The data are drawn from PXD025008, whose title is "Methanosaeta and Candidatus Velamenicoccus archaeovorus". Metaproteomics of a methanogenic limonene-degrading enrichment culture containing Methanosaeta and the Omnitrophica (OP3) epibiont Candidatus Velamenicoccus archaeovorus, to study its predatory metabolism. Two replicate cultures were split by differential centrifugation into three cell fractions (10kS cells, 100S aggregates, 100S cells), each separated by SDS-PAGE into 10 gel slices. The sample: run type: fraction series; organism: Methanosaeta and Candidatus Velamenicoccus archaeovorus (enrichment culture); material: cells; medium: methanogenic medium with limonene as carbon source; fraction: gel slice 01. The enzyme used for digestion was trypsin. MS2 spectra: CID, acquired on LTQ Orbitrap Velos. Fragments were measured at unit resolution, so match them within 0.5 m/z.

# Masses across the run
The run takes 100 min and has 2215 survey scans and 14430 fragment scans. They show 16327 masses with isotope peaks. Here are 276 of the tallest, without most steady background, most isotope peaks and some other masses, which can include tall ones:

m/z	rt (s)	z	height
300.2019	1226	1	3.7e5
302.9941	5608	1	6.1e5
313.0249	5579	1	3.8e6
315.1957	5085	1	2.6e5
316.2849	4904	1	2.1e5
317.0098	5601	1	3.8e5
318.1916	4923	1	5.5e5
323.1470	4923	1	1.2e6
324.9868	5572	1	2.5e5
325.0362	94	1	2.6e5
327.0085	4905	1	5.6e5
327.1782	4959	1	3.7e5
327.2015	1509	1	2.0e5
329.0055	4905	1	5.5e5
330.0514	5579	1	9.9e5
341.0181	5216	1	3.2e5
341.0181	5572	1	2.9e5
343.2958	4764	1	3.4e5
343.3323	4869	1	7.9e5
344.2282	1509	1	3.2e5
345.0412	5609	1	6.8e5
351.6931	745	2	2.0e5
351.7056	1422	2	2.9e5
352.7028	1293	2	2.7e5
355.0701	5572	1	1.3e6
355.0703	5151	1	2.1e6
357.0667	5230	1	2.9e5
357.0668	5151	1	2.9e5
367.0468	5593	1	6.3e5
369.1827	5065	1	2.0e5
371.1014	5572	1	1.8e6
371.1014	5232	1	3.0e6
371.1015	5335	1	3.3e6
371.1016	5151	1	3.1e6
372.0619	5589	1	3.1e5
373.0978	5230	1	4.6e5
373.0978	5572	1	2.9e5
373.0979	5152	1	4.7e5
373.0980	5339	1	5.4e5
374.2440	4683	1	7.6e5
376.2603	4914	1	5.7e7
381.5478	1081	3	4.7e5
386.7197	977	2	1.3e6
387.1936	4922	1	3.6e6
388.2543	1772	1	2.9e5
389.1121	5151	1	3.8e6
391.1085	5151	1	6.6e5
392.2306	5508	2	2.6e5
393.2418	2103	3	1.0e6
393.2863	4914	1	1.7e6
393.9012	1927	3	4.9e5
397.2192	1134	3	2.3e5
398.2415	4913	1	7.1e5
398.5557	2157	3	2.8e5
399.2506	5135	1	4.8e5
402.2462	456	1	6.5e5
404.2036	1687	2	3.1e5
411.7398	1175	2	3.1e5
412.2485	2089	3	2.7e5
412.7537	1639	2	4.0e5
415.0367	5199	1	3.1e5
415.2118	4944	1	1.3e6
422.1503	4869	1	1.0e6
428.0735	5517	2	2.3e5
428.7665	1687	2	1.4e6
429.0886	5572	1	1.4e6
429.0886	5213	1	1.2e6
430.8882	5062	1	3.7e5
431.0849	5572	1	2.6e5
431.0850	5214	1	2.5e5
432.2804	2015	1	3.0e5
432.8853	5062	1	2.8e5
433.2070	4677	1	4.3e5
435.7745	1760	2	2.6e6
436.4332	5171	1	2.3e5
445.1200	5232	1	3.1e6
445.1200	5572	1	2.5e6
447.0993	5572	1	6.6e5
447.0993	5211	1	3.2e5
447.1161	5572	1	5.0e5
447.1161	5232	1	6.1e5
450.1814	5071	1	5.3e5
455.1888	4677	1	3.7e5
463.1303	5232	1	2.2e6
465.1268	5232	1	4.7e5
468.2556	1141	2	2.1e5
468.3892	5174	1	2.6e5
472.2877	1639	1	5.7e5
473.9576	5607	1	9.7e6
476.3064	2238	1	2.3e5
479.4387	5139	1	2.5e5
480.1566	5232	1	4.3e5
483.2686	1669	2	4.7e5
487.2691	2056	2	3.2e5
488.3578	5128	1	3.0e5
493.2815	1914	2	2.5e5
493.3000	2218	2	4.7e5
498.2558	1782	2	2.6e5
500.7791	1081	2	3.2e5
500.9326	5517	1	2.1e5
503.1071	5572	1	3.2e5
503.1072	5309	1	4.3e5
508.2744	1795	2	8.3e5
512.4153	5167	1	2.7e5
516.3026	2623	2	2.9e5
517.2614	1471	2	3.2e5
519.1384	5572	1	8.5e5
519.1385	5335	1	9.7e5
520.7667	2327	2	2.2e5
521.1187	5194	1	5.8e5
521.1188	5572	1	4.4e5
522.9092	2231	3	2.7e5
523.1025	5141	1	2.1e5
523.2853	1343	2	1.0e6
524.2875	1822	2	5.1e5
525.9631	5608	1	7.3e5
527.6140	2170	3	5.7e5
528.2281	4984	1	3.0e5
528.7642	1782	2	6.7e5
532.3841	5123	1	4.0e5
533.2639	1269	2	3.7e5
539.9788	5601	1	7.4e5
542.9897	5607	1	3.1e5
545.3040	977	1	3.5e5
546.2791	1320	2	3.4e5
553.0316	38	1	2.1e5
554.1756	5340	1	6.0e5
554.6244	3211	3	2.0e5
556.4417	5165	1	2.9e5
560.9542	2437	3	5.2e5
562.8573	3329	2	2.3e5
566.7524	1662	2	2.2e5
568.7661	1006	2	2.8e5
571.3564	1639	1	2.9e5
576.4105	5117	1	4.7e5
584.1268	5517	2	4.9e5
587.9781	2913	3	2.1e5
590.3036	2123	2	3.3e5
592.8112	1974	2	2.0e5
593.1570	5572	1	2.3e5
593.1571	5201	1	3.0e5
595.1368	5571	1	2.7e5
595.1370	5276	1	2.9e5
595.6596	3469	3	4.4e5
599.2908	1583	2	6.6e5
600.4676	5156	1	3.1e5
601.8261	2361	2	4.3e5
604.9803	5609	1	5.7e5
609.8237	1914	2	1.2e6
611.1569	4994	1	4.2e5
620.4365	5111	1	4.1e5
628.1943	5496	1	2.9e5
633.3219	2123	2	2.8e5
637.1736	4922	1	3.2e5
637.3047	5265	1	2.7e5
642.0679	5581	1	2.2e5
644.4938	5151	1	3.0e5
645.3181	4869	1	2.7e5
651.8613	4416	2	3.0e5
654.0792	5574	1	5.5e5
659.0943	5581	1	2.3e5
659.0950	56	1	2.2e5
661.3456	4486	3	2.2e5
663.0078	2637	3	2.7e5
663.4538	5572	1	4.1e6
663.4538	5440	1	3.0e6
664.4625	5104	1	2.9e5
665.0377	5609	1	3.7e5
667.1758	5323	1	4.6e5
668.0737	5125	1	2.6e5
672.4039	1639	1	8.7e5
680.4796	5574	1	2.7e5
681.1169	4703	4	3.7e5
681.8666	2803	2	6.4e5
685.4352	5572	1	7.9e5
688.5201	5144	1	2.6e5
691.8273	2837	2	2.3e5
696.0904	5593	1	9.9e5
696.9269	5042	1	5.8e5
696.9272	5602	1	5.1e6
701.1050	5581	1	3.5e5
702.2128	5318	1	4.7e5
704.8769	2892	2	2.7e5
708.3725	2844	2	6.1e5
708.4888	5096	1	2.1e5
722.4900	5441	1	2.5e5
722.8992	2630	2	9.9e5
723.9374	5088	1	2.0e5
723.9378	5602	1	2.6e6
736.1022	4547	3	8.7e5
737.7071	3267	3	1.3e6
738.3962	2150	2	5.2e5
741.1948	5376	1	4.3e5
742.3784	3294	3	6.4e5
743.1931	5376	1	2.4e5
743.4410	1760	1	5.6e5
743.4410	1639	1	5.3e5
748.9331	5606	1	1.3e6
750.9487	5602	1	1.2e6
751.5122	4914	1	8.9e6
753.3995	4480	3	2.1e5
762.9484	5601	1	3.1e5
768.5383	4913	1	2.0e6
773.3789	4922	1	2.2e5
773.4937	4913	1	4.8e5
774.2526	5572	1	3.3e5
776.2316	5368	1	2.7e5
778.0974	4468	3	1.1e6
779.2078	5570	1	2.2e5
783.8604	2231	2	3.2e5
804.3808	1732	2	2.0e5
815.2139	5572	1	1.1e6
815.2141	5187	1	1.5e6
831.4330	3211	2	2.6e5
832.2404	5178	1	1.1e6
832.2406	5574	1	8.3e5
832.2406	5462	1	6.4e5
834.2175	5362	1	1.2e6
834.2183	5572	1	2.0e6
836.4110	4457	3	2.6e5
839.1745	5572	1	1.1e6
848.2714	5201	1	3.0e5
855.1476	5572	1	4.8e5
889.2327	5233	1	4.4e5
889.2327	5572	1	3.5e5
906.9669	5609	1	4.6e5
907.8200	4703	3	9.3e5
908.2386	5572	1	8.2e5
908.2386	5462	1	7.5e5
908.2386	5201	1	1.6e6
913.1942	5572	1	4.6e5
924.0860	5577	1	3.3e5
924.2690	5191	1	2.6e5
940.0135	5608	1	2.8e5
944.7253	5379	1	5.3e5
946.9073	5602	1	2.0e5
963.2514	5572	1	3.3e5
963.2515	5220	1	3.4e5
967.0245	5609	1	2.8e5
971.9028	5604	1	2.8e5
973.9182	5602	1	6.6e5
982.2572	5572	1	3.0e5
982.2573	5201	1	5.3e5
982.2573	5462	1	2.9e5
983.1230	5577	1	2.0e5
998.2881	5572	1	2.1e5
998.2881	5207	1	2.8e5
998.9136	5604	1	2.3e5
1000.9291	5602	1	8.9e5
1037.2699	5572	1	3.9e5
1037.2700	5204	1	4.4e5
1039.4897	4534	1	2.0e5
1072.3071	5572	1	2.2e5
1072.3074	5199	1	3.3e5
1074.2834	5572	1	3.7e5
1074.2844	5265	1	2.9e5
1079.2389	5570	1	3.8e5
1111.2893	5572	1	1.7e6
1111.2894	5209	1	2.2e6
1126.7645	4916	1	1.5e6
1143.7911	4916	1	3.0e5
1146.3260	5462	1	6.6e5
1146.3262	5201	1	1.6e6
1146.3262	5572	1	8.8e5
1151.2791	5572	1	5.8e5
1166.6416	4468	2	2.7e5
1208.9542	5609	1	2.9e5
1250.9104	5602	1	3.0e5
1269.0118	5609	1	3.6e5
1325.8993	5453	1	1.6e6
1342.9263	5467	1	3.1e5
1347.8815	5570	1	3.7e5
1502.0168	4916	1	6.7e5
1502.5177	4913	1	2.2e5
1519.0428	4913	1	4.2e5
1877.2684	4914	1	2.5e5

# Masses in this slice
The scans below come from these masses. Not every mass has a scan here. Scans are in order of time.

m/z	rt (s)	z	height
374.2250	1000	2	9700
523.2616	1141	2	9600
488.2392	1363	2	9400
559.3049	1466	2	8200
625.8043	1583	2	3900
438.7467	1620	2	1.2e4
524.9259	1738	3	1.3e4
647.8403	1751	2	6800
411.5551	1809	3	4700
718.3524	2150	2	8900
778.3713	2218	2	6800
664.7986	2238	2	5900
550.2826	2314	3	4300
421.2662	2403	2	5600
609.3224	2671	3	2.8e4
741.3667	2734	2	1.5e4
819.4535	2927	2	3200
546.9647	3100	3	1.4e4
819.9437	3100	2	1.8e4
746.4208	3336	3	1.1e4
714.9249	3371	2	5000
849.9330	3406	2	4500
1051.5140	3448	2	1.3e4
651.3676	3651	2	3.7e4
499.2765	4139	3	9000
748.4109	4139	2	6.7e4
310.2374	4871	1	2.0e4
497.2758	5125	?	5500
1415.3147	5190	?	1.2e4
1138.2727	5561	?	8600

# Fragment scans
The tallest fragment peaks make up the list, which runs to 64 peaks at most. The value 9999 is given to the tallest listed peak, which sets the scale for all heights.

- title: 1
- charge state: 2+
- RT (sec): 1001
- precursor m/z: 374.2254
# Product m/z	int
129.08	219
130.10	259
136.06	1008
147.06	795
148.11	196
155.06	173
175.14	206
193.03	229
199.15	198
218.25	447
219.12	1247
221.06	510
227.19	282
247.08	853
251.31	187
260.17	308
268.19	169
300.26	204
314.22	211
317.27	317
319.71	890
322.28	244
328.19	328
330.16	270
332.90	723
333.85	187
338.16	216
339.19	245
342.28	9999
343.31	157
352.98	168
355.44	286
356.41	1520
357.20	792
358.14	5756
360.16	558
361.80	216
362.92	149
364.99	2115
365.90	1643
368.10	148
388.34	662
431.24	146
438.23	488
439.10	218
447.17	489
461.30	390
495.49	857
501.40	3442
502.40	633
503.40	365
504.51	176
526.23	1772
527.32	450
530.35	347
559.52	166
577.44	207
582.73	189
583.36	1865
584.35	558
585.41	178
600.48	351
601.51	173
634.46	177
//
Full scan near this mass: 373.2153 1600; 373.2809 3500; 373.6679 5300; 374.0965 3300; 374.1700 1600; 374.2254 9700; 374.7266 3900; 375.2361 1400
Assignment: M[+15.9949]VLAVAK - very strong
Ion assignments:
342.28,b3-18
501.40,y5
364.99,parent-18^2
583.36,b6-18 or y6-17
219.12,a2
247.08,b2
147.06,y1
388.34,y4
360.16,b3
218.25,y2
600.48,y6
530.35,b5
317.27,y3
130.10,y1-17
129.08,y1-18
601.51,y6 M+1

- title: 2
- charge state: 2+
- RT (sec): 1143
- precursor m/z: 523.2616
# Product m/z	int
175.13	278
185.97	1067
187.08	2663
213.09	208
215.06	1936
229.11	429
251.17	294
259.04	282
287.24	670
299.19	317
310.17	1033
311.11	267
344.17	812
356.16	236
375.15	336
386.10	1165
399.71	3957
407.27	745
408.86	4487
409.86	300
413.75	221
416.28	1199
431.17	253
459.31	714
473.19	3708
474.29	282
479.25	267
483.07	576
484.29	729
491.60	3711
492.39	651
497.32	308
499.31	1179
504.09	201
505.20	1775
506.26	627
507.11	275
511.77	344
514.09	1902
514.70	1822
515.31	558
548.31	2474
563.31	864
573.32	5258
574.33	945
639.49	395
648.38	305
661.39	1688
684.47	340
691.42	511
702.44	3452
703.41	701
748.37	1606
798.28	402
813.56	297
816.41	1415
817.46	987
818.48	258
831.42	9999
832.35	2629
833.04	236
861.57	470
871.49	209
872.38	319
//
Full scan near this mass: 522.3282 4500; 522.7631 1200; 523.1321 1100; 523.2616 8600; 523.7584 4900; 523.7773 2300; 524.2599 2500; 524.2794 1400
Assignment: TLEEPTAER - very strong
Ion assignments:
831.42,y7
573.32,y5
473.19,b4
702.44,y6
187.08,a2
832.35,y7 M+1
215.06,b2
514.09,parent-18^2
416.28,y7^2
574.33,y5 M+1
344.17,b3
459.31,y4-17
703.41,y6 M+1
375.15,y3
474.29,b4 M+1
175.13,y1
871.49,b8

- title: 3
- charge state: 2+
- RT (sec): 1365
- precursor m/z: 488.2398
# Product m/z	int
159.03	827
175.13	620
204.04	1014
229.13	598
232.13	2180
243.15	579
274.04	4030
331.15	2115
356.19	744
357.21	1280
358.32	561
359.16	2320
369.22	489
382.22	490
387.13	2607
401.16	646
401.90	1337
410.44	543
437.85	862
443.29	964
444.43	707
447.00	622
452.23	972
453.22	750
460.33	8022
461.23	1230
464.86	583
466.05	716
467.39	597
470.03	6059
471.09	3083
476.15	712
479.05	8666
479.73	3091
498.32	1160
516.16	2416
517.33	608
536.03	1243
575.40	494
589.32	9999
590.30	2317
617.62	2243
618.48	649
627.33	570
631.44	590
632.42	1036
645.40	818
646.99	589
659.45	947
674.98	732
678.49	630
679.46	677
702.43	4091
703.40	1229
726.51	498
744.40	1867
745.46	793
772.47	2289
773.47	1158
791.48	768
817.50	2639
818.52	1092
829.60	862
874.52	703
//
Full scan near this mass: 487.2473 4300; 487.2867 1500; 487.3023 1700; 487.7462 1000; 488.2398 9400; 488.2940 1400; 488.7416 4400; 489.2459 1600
Assignment: TGDLEEVGR - very strong
Ion assignments:
589.32,y5
479.05,parent-18^2
460.33,y4
702.43,y6
274.04,b3
817.50,y7
387.13,b4
516.16,b5
590.30,y5 M+1
232.13,y2
331.15,y3
744.40,b7
461.23,y4 M+1
703.40,y6 M+1
498.32,b5-18
818.52,y7 M+1
443.29,y4-17
437.85,y8^2
159.03,b2
645.40,b6
745.46,b7 M+1
874.52,y8
175.13,y1
517.33,b5 M+1
627.33,b6-18
369.22,b4-18

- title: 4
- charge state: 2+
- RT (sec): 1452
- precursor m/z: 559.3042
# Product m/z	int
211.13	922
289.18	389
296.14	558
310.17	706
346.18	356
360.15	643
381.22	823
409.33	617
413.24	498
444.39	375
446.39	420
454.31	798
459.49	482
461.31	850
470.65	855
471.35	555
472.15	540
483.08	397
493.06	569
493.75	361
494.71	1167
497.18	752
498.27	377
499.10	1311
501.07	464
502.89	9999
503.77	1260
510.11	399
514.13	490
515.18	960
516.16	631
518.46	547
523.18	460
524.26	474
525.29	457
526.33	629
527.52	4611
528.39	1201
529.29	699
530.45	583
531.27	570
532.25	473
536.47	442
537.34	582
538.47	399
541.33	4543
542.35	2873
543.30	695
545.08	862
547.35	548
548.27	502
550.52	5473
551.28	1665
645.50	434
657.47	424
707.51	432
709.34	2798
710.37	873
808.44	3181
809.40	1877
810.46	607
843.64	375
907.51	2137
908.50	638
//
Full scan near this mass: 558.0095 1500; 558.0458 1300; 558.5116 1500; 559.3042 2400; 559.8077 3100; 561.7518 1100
Assignment: LPVVM[+15.9949]TTANR - very strong
Ion assignments:
502.89,y9^2
550.52,parent-18^2
808.44,y7
709.34,y6
907.51,y8
809.40,y7 M+1
211.13,b2
710.37,y6 M+1
461.31,y4
381.22,a4
310.17,b3
360.15,y3
908.50,y8 M+1
409.33,b4
657.47,b6
289.18,y2

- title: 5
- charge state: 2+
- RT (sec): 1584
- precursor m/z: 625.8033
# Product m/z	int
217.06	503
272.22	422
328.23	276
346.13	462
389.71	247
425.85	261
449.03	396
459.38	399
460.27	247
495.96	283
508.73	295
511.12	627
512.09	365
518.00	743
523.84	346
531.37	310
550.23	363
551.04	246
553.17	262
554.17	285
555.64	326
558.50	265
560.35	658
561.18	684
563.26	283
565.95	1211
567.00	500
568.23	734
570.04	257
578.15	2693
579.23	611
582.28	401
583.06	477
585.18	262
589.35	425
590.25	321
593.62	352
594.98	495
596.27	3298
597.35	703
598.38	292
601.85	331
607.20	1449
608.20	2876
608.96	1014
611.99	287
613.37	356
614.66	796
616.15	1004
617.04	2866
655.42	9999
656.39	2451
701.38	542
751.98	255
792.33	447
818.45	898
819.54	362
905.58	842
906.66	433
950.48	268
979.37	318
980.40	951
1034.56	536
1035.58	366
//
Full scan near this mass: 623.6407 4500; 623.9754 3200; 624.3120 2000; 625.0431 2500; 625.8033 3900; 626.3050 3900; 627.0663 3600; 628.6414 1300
Assignment: SEESYPVANVR - very strong
Ion assignments:
655.42,y6
596.27,b5
617.04,parent-18^2
578.15,b5-18
656.39,y6 M+1
818.45,y7
905.58,y8
568.23,a5
597.35,b5 M+1
579.23,b5-18 M+1
1034.56,y9
217.06,b2
346.13,b3
792.33,b7
906.66,y8 M+1
459.38,y4
1035.58,y9 M+1
819.54,y7 M+1

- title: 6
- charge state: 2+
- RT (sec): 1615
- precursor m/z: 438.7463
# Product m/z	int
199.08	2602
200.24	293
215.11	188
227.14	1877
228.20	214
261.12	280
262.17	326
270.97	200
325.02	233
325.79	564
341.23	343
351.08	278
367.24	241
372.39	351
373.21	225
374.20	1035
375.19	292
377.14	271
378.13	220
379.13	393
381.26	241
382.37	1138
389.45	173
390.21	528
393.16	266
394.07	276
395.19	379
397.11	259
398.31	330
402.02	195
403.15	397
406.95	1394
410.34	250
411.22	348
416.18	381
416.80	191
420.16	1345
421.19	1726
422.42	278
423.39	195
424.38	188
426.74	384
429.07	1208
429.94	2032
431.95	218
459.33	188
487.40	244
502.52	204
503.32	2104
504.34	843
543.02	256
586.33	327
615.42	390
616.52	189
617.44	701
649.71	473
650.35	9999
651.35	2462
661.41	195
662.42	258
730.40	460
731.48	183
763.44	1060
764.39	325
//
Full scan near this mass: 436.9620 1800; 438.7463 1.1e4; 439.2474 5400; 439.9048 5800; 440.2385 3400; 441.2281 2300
Assignment: LLM[+15.9949]IQDK - very strong
Ion assignments:
650.35,y5
199.08,a2
651.35,y5 M+1
503.32,y4
429.94,parent-18^2
227.14,b2
382.37,y6^2
763.44,y6
374.20,b3
504.34,y4 M+1
390.21,y3
730.40,b6
615.42,b5
262.17,y2
764.39,y6 M+1
375.19,b3 M+1
487.40,b4
616.52,b5 M+1
731.48,b6 M+1

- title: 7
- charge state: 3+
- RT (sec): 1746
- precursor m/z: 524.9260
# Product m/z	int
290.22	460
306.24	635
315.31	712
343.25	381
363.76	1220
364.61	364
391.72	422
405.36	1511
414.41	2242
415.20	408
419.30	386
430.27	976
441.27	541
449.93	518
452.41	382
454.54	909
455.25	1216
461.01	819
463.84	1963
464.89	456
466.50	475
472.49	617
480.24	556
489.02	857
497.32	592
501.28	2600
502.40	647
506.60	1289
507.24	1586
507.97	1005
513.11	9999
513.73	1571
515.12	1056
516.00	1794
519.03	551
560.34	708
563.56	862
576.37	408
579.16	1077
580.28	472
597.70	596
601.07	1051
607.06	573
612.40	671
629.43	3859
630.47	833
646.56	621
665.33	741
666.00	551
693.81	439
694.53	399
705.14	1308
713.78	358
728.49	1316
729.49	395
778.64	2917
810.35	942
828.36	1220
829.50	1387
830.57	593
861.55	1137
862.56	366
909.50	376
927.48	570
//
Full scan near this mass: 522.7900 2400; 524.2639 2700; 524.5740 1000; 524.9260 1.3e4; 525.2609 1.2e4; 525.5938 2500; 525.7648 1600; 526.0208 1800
Assignment: QDESHFTVQASPVK - very strong
Ion assignments:
629.43,y6
501.28,y5
414.41,b7-18^2
463.84,b8-18^2
829.50,y8
728.49,y7
828.36,b7-17
579.16,b5-18
601.07,y11^2
430.27,y4
489.02,y9^2
630.47,y6 M+1
665.33,y12^2
502.40,y5 M+1
830.57,y8 M+1
729.49,y7 M+1
343.25,y3

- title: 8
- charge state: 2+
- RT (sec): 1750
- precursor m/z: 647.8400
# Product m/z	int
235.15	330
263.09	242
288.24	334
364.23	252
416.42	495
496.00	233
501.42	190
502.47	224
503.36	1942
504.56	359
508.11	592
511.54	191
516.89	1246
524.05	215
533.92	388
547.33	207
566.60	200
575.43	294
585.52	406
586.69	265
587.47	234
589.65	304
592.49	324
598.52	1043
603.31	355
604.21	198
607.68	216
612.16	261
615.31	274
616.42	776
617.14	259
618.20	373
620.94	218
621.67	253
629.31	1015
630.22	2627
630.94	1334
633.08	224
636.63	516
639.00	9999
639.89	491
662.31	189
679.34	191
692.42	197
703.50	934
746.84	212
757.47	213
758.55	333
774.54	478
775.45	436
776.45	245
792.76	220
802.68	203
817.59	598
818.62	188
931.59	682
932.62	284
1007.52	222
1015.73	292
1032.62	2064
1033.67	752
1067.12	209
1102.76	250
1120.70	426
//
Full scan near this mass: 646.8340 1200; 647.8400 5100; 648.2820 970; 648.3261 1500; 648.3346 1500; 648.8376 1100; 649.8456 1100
Assignment: VYTNNSISGAIR - very strong
Ion assignments:
639.00,parent-18^2
1032.62,y10
503.36,y5
516.89,y10^2
598.52,y11^2 or y6-18
703.50,y7
616.42,y6
1033.67,y10 M+1
931.59,y9
817.59,y8
416.42,y4
774.54,b7-18
1120.70,b11
288.24,y2
235.15,a2
592.49,b5
575.43,b5-17
932.62,y9 M+1
364.23,b3
1007.52,b10
679.34,b6
662.31,b6-17
818.62,y8 M+1

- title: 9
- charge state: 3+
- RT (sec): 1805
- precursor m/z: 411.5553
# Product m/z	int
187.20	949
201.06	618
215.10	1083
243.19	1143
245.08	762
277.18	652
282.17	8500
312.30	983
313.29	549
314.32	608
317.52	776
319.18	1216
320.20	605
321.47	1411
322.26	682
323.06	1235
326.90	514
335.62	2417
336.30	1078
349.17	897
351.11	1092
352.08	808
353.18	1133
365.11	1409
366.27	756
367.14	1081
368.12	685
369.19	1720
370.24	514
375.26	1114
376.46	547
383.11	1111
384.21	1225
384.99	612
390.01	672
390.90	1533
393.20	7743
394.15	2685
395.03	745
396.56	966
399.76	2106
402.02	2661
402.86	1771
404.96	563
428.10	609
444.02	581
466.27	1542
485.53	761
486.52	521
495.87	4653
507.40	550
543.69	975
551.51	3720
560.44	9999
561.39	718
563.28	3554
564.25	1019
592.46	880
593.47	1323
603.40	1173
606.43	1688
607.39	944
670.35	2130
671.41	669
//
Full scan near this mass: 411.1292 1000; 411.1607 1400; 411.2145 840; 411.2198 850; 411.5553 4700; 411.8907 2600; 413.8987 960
Assignment: IEKVEAPFGDK - very strong
Ion assignments:
560.44,y10^2
282.17,y5^2
495.87,y9^2
563.28,y5
335.62,b6^2
670.35,b6
466.27,y4
384.21,b7^2
319.18,y3
243.19,b2
564.25,y5 M+1
671.41,b6 M+1

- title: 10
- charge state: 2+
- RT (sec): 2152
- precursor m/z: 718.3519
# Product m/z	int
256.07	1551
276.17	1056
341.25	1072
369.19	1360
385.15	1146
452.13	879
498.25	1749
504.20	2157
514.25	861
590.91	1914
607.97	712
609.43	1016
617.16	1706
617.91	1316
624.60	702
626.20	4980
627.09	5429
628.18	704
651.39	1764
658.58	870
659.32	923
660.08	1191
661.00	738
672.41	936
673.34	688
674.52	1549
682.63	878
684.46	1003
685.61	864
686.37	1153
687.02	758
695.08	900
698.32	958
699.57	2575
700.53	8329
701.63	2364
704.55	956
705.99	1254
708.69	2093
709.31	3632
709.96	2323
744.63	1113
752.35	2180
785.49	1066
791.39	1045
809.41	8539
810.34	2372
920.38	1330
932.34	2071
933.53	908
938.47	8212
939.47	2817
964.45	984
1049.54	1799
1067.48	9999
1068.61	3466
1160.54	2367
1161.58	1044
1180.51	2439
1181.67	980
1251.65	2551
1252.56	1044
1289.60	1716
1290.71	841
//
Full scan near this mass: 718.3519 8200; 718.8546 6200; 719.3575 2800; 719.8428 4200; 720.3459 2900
Assignment: AIAIEEGTM[+15.9949]DIEK - very strong
Ion assignments:
1067.48,y9
809.41,y7
938.47,y8
626.20,y11^2
709.31,parent-18^2
1068.61,y9 M+1
939.47,y8 M+1
1251.65,y11
1180.51,y10
810.34,y7 M+1
1160.54,b11
752.35,y6
504.20,y4
932.34,b9
590.91,y10^2
651.39,y5
498.25,b5
1289.60,b12
256.07,b3
369.19,b4
920.38,y8-18
341.25,a4
785.49,b8
276.17,y2
791.39,y7-18
1161.58,b11 M+1
1252.56,y11 M+1
684.46,b7
1181.67,y10 M+1
933.53,b9 M+1
1290.71,b12 M+1

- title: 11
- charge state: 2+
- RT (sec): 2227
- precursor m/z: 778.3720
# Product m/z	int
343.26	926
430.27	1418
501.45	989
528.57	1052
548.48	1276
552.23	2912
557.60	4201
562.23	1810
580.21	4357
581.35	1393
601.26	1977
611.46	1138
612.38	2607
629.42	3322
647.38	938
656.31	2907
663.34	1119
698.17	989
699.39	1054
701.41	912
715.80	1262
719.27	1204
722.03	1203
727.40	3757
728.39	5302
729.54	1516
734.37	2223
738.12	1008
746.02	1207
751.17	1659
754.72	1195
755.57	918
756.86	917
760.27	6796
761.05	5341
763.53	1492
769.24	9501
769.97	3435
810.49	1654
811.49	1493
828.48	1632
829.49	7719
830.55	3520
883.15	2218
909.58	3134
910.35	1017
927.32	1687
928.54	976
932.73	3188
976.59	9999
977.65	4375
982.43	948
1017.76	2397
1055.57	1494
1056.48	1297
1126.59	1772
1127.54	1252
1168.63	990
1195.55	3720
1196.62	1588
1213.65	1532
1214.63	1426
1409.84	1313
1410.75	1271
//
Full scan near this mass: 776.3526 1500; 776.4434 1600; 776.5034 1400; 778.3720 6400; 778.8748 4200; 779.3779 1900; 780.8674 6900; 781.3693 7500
Relative to scan 7, the neutral mass is about 17.03 Da lighter. Recurring here: that scan's y3, y4, y5, y6, y7 and y8.
Assignment: [-17.0265]-QDESHFTVQASPVK - very strong
Ion assignments:
976.59,y9
769.24,parent-18^2
829.49,y8
728.39,y7
977.65,y9 M+1
580.21,b5
557.60,y10^2
727.40,b6
1195.55,b11-18
830.55,y8 M+1
629.42,y6
552.23,a5
612.38,y6-17
562.23,b5-18
1126.59,b10
927.32,b8
828.48,b7
1196.62,b11-18 M+1
1213.65,b11
729.54,y7 M+1
1055.57,b9
1214.63,b11 M+1
430.27,y4
581.35,b5 M+1
1127.54,b10 M+1
699.39,a6
501.45,y5
343.26,y3

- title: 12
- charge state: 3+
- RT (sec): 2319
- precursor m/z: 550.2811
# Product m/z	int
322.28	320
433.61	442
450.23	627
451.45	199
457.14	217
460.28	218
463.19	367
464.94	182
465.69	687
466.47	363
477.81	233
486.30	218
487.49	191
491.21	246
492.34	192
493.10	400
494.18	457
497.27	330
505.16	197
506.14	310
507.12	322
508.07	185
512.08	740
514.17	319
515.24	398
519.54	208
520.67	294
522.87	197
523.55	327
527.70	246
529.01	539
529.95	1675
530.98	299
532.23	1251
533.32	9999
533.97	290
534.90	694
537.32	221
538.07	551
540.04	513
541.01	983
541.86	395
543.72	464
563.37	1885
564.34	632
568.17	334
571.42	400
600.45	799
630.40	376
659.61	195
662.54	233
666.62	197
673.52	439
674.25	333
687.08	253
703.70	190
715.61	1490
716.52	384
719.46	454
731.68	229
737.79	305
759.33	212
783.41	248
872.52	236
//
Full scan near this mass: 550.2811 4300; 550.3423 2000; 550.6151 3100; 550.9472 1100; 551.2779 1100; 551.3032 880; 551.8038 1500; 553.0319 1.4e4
Assignment: M[+15.9949]RPLGPDM[+15.9949]GVIFQR - very strong
Ion assignments:
563.37,y4
564.34,y4 M+1
450.23,y3
719.46,y6
571.42,b5
783.41,b7
662.54,y5

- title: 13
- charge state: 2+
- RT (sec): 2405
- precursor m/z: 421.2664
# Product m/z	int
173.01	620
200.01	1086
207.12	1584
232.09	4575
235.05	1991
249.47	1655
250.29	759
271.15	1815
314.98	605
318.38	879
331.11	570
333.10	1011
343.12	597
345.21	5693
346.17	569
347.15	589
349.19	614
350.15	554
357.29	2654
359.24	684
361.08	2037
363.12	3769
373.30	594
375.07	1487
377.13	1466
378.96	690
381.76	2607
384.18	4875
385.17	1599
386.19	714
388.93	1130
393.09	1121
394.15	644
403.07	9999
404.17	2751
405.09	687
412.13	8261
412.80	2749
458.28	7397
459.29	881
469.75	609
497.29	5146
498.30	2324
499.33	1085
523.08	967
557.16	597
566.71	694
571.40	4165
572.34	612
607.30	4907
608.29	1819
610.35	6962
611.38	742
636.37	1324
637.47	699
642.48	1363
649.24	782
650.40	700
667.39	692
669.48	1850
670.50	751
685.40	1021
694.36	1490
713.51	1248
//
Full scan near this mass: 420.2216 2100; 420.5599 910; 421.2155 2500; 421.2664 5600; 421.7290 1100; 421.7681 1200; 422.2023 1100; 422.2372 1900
Assignment: GAAALLLGR - very strong
Ion assignments:
412.13,parent-18^2
458.28,y4
610.35,b7
345.21,y3
497.29,b6
384.18,b5
232.09,y2
571.40,y5
357.29,y7^2
498.30,b6 M+1
271.15,b4
385.17,b5 M+1
642.48,y6
713.51,y7
200.01,b3
459.29,y4 M+1
611.38,b7 M+1
667.39,b8
572.34,y5 M+1

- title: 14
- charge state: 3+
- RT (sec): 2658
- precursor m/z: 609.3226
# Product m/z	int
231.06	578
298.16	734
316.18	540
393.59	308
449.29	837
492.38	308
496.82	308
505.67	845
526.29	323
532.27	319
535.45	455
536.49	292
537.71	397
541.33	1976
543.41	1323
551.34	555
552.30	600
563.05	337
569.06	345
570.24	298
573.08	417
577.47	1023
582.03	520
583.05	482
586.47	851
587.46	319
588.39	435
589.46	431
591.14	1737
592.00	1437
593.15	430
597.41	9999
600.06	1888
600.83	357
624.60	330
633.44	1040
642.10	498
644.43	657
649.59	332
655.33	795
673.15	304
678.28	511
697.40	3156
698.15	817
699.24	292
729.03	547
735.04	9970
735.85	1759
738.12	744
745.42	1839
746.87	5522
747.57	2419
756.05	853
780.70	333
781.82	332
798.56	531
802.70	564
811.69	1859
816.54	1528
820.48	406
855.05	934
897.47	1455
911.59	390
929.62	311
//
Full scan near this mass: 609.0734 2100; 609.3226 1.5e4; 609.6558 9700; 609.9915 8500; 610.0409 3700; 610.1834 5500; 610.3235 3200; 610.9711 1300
Assignment: VSEPLENQLATTPGIEK - very strong
Ion assignments:
746.87,y14-18^2
541.33,b10^2
811.69,y15-18^2
745.42,y7
816.54,y8
897.47,b8
543.41,y5
633.44,b12-18^2
577.47,y11-18^2
855.05,y16-18^2
756.05,y14^2
586.47,y11^2
505.67,b9^2
449.29,b8^2
655.33,b6
298.16,b3-18
644.43,y6
316.18,b3
820.48,y15^2
911.59,y9-18
929.62,y9

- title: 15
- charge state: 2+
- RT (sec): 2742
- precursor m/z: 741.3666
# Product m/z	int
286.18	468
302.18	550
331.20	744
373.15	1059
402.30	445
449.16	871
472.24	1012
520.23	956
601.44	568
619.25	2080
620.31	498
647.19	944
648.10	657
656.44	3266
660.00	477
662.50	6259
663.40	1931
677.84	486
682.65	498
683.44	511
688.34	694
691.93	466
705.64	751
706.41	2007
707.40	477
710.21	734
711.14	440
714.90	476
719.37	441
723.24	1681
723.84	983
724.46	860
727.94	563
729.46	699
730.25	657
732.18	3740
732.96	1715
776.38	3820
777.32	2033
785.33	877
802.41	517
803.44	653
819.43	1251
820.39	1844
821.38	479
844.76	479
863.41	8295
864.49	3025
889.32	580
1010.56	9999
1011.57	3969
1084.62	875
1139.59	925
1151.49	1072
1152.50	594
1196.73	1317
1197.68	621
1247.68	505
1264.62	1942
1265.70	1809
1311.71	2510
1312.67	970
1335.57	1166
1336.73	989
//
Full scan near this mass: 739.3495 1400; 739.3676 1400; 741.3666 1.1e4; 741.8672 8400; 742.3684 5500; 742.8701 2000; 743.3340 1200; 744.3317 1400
Assignment: AVDGEFSNPYALAK - very strong
Ion assignments:
1010.56,y9
863.41,y8
662.50,y6
1011.57,y9 M+1
776.38,y7
732.18,parent-18^2
656.44,y12^2
864.49,y8 M+1
1311.71,y12
619.25,b6
777.32,y7 M+1
706.41,b7
1264.62,b12
663.40,y6 M+1
820.39,b8
1265.70,b12 M+1
1196.73,y11
1335.57,b13
1151.49,b11
472.24,b5
1336.73,b13 M+1
1312.67,y12 M+1
1139.59,y10
331.20,y3
688.34,b7-18
803.44,b8-17
1197.68,y11 M+1
1152.50,b11 M+1
601.44,b6-18
802.41,b8-18
1247.68,b12-17
620.31,b6 M+1
821.38,b8 M+1
707.40,b7 M+1
286.18,b3
402.30,y4

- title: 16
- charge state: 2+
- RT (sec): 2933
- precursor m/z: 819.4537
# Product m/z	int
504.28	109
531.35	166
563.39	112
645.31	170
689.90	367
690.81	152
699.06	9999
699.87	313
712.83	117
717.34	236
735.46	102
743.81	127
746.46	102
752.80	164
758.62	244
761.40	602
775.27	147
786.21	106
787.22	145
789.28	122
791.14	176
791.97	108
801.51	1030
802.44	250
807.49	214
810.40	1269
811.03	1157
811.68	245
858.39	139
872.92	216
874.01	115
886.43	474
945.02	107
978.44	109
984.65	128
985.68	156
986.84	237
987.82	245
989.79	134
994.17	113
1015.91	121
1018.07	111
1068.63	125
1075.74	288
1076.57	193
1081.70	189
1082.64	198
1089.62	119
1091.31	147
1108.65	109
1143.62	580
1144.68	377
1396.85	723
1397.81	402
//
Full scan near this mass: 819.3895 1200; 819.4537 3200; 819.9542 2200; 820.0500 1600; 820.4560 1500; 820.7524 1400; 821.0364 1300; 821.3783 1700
Assignment: QIPGVGTVQLNGGLER - strong
Ion assignments:
699.06,y14^2
810.40,parent-18^2
1396.85,y14
1143.62,y11
886.43,y8
1397.81,y14 M+1
1144.68,y11 M+1
689.90,y14-18^2
758.62,y7

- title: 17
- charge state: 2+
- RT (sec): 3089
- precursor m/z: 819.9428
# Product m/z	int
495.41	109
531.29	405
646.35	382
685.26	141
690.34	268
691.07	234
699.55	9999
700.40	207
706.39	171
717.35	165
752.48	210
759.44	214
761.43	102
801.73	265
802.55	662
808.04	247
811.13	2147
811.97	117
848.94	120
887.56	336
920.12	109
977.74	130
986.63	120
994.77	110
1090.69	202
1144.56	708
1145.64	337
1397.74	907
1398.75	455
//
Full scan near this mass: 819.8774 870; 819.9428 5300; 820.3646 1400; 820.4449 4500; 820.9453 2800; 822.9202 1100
Assignment: QIPGVGTVQLN[+0.9840]GGLER - strong
Ion assignments:
699.55,y14^2
811.13,parent-18^2
1397.74,y14
1144.56,y11
1398.75,y14 M+1
531.29,y5
646.35,y6
1145.64,y11 M+1
887.56,y8
759.44,y7
752.48,b8
1090.69,b11-18

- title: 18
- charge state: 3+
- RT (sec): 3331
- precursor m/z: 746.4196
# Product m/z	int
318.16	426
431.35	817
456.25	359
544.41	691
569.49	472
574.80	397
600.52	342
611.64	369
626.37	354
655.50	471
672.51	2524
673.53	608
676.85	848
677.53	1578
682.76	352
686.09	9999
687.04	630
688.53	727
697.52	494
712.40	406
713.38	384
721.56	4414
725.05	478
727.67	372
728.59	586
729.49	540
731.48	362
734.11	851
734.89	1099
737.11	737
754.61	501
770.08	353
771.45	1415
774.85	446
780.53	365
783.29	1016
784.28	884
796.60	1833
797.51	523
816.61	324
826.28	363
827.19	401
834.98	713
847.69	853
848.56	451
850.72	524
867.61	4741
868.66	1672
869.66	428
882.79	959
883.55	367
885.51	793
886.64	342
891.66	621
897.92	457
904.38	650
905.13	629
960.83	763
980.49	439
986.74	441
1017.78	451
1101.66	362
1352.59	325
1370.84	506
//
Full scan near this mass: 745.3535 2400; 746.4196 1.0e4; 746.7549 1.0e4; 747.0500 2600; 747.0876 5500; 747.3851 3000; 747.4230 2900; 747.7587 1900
Assignment: IKTLLQVAPGDDTNVQILGGGK - very strong
Ion assignments:
686.09,y14^2
867.61,b8
721.56,y15^2
672.51,y7
796.60,b7
868.66,b8 M+1
783.29,b15^2
882.79,y18-18^2
847.69,b16^2
734.11,b14^2
676.85,b13^2 or y14-18^2
431.35,y5
885.51,y9
960.83,b18^2
834.98,y17^2
544.41,y6
891.66,y18^2
673.53,y7 M+1
797.51,b7 M+1
1370.84,y14
697.52,b6
569.49,b5
1017.78,b20^2
986.74,y10
318.16,y4
1101.66,y11
626.37,b12^2
886.64,y9 M+1

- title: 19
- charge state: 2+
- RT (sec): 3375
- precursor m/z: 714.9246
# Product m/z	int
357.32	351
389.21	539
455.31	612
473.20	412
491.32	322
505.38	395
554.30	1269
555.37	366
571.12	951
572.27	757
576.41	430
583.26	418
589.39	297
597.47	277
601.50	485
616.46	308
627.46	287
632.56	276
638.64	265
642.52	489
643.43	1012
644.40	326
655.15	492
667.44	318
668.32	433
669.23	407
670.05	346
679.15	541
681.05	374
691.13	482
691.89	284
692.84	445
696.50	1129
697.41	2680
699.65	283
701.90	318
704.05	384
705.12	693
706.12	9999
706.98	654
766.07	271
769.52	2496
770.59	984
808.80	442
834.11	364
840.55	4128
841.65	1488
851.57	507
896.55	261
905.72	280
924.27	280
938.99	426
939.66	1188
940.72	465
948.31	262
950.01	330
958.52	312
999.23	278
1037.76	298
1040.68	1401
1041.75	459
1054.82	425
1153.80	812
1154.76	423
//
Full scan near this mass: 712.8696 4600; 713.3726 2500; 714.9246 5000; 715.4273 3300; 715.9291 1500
Assignment: QFLTVAPTTLPIK - very strong
Ion assignments:
706.12,parent-18^2
840.55,y8
769.52,y7
841.65,y8 M+1
1040.68,y10
554.30,y5-17
939.66,y9
643.43,b6-17
770.59,y7 M+1
1153.80,y11
389.21,b3
940.72,y9 M+1
1041.75,y10 M+1
1154.76,y11 M+1
473.20,b4-17
555.37,y5-17 M+1
357.32,y3
644.40,b6-17 M+1
589.39,b5

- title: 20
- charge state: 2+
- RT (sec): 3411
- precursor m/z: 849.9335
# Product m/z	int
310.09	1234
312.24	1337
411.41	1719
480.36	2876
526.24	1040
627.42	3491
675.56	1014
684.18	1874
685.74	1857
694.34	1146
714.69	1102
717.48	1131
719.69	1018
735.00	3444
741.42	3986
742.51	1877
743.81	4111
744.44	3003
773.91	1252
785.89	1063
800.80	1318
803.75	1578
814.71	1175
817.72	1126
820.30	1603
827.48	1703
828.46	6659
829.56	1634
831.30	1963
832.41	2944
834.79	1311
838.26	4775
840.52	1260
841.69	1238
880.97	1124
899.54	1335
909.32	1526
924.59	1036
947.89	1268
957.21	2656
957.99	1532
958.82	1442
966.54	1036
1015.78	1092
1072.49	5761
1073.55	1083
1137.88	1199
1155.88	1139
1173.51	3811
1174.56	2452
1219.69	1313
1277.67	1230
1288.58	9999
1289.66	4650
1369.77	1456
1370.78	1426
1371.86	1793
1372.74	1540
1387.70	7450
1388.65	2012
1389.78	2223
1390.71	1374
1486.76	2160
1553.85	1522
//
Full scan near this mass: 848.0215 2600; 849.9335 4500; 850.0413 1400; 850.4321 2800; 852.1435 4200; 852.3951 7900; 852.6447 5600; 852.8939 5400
Assignment: VLVVDTDESNFGLYK - very strong
Ion assignments:
1288.58,y11
1387.70,y12
828.46,y7
1072.49,y9
1289.66,y11 M+1
743.81,y13^2
741.42,y6
1173.51,y10
627.42,y5 or b6
735.00,y13-18^2
480.36,y4
1174.56,y10 M+1
1389.78,b13
1486.76,y13
1388.65,y12 M+1
411.41,b4
829.56,y7 M+1
1390.71,b13 M+1
312.24,b3
1219.69,b11
310.09,y2
694.34,y12^2
1073.55,y9 M+1
526.24,b5

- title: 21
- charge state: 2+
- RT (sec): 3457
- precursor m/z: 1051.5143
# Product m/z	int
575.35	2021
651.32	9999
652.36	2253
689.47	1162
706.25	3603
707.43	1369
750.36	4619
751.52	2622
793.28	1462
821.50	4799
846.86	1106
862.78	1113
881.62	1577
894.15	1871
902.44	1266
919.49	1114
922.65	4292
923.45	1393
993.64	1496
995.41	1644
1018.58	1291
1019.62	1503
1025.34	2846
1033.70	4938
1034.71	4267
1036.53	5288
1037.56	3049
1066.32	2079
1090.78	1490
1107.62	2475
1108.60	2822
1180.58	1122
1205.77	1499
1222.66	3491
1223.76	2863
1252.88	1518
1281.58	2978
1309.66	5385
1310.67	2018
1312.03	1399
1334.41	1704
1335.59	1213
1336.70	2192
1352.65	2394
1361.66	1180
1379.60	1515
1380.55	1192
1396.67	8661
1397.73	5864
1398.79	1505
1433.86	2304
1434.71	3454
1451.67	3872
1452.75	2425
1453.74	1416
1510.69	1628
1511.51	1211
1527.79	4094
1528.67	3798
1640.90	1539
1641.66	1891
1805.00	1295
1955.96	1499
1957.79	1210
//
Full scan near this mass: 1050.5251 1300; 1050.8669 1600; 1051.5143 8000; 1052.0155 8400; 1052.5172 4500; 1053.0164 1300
Assignment: no peptide assigned

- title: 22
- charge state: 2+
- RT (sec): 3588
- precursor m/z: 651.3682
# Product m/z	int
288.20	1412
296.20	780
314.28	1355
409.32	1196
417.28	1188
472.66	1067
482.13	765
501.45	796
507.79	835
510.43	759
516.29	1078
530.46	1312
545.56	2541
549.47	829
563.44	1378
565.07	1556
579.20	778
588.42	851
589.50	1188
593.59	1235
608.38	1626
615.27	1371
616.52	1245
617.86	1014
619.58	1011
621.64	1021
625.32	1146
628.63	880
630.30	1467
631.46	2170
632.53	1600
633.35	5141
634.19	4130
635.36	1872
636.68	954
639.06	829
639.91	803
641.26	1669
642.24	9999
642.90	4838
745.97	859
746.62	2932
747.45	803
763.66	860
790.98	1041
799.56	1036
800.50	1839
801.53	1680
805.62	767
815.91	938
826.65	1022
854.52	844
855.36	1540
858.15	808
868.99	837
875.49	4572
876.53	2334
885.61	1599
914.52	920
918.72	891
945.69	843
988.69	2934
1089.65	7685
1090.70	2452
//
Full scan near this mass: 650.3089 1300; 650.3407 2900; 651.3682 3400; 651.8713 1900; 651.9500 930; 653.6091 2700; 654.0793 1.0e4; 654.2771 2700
Assignment: VITIEDTLELR - very strong
Ion assignments:
642.24,parent-18^2
1089.65,y9
875.49,y7
988.69,y8
746.62,y6
545.56,y9^2
1090.70,y9 M+1
876.53,y7 M+1
631.46,y5
885.61,b8
288.20,y2
314.28,b3
530.46,y4
409.32,b4-18
417.28,y3
747.45,y6 M+1
296.20,b3-18

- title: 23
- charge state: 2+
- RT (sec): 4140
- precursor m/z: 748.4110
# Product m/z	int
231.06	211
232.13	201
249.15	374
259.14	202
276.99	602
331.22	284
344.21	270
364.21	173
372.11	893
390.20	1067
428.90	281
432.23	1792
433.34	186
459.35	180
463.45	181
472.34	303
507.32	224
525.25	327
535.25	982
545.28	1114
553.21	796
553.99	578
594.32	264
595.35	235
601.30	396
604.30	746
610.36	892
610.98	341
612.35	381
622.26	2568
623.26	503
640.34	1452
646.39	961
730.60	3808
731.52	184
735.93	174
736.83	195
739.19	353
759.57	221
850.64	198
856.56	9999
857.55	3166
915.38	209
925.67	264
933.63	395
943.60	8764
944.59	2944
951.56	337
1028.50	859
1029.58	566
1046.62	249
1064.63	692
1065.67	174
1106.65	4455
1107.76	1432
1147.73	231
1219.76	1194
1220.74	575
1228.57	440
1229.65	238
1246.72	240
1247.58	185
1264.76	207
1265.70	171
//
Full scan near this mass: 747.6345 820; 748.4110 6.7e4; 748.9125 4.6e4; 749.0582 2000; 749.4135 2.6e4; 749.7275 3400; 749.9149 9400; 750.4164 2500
Assignment: EFLYSPLTLTVGR - very strong
Ion assignments:
856.56,y8
943.60,y9
1106.65,y10
857.55,y8 M+1
944.59,y9 M+1
622.26,b5-18
432.23,y4
640.34,b5
1107.76,y10 M+1
1219.76,y11
545.28,y5
390.20,b3
535.25,b4-18
646.39,y6
372.11,b3-18
610.36,y11^2
553.21,b4
1064.63,b9
276.99,b2
1220.74,y11 M+1
933.63,b8-18
612.35,a5
249.15,a2
951.56,b8
525.25,a4
472.34,y9^2
331.22,y3
428.90,y8^2
925.67,y9-18
1046.62,b9-18
1246.72,b11-18
1147.73,b10-18
759.57,y7
1264.76,b11
259.14,b2-18
232.13,y2
433.34,y4 M+1
1247.58,b11-18 M+1
1065.67,b9 M+1
1265.70,b11 M+1

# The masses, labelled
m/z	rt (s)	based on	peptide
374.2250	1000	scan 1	M[+15.9949]VLAVAK
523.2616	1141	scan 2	TLEEPTAER
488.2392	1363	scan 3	TGDLEEVGR
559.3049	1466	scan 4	LPVVM[+15.9949]TTANR
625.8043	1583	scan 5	SEESYPVANVR
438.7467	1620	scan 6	LLM[+15.9949]IQDK
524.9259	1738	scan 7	QDESHFTVQASPVK
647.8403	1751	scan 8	VYTNNSISGAIR
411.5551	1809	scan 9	IEKVEAPFGDK
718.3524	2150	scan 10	AIAIEEGTM[+15.9949]DIEK
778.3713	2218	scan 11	[-17.0265]-QDESHFTVQASPVK
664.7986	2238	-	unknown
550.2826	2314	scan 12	M[+15.9949]RPLGPDM[+15.9949]GVIFQR
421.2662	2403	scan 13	GAAALLLGR
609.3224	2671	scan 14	VSEPLENQLATTPGIEK
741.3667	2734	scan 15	AVDGEFSNPYALAK
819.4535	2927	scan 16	QIPGVGTVQLNGGLER
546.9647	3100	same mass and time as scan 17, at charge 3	QIPGVGTVQLN[+0.9840]GGLER
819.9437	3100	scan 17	QIPGVGTVQLN[+0.9840]GGLER
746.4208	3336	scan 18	IKTLLQVAPGDDTNVQILGGGK
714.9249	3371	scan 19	QFLTVAPTTLPIK
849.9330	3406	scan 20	VLVVDTDESNFGLYK
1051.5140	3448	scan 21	unknown
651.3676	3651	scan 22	VITIEDTLELR
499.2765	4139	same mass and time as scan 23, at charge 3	EFLYSPLTLTVGR
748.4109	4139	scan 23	EFLYSPLTLTVGR
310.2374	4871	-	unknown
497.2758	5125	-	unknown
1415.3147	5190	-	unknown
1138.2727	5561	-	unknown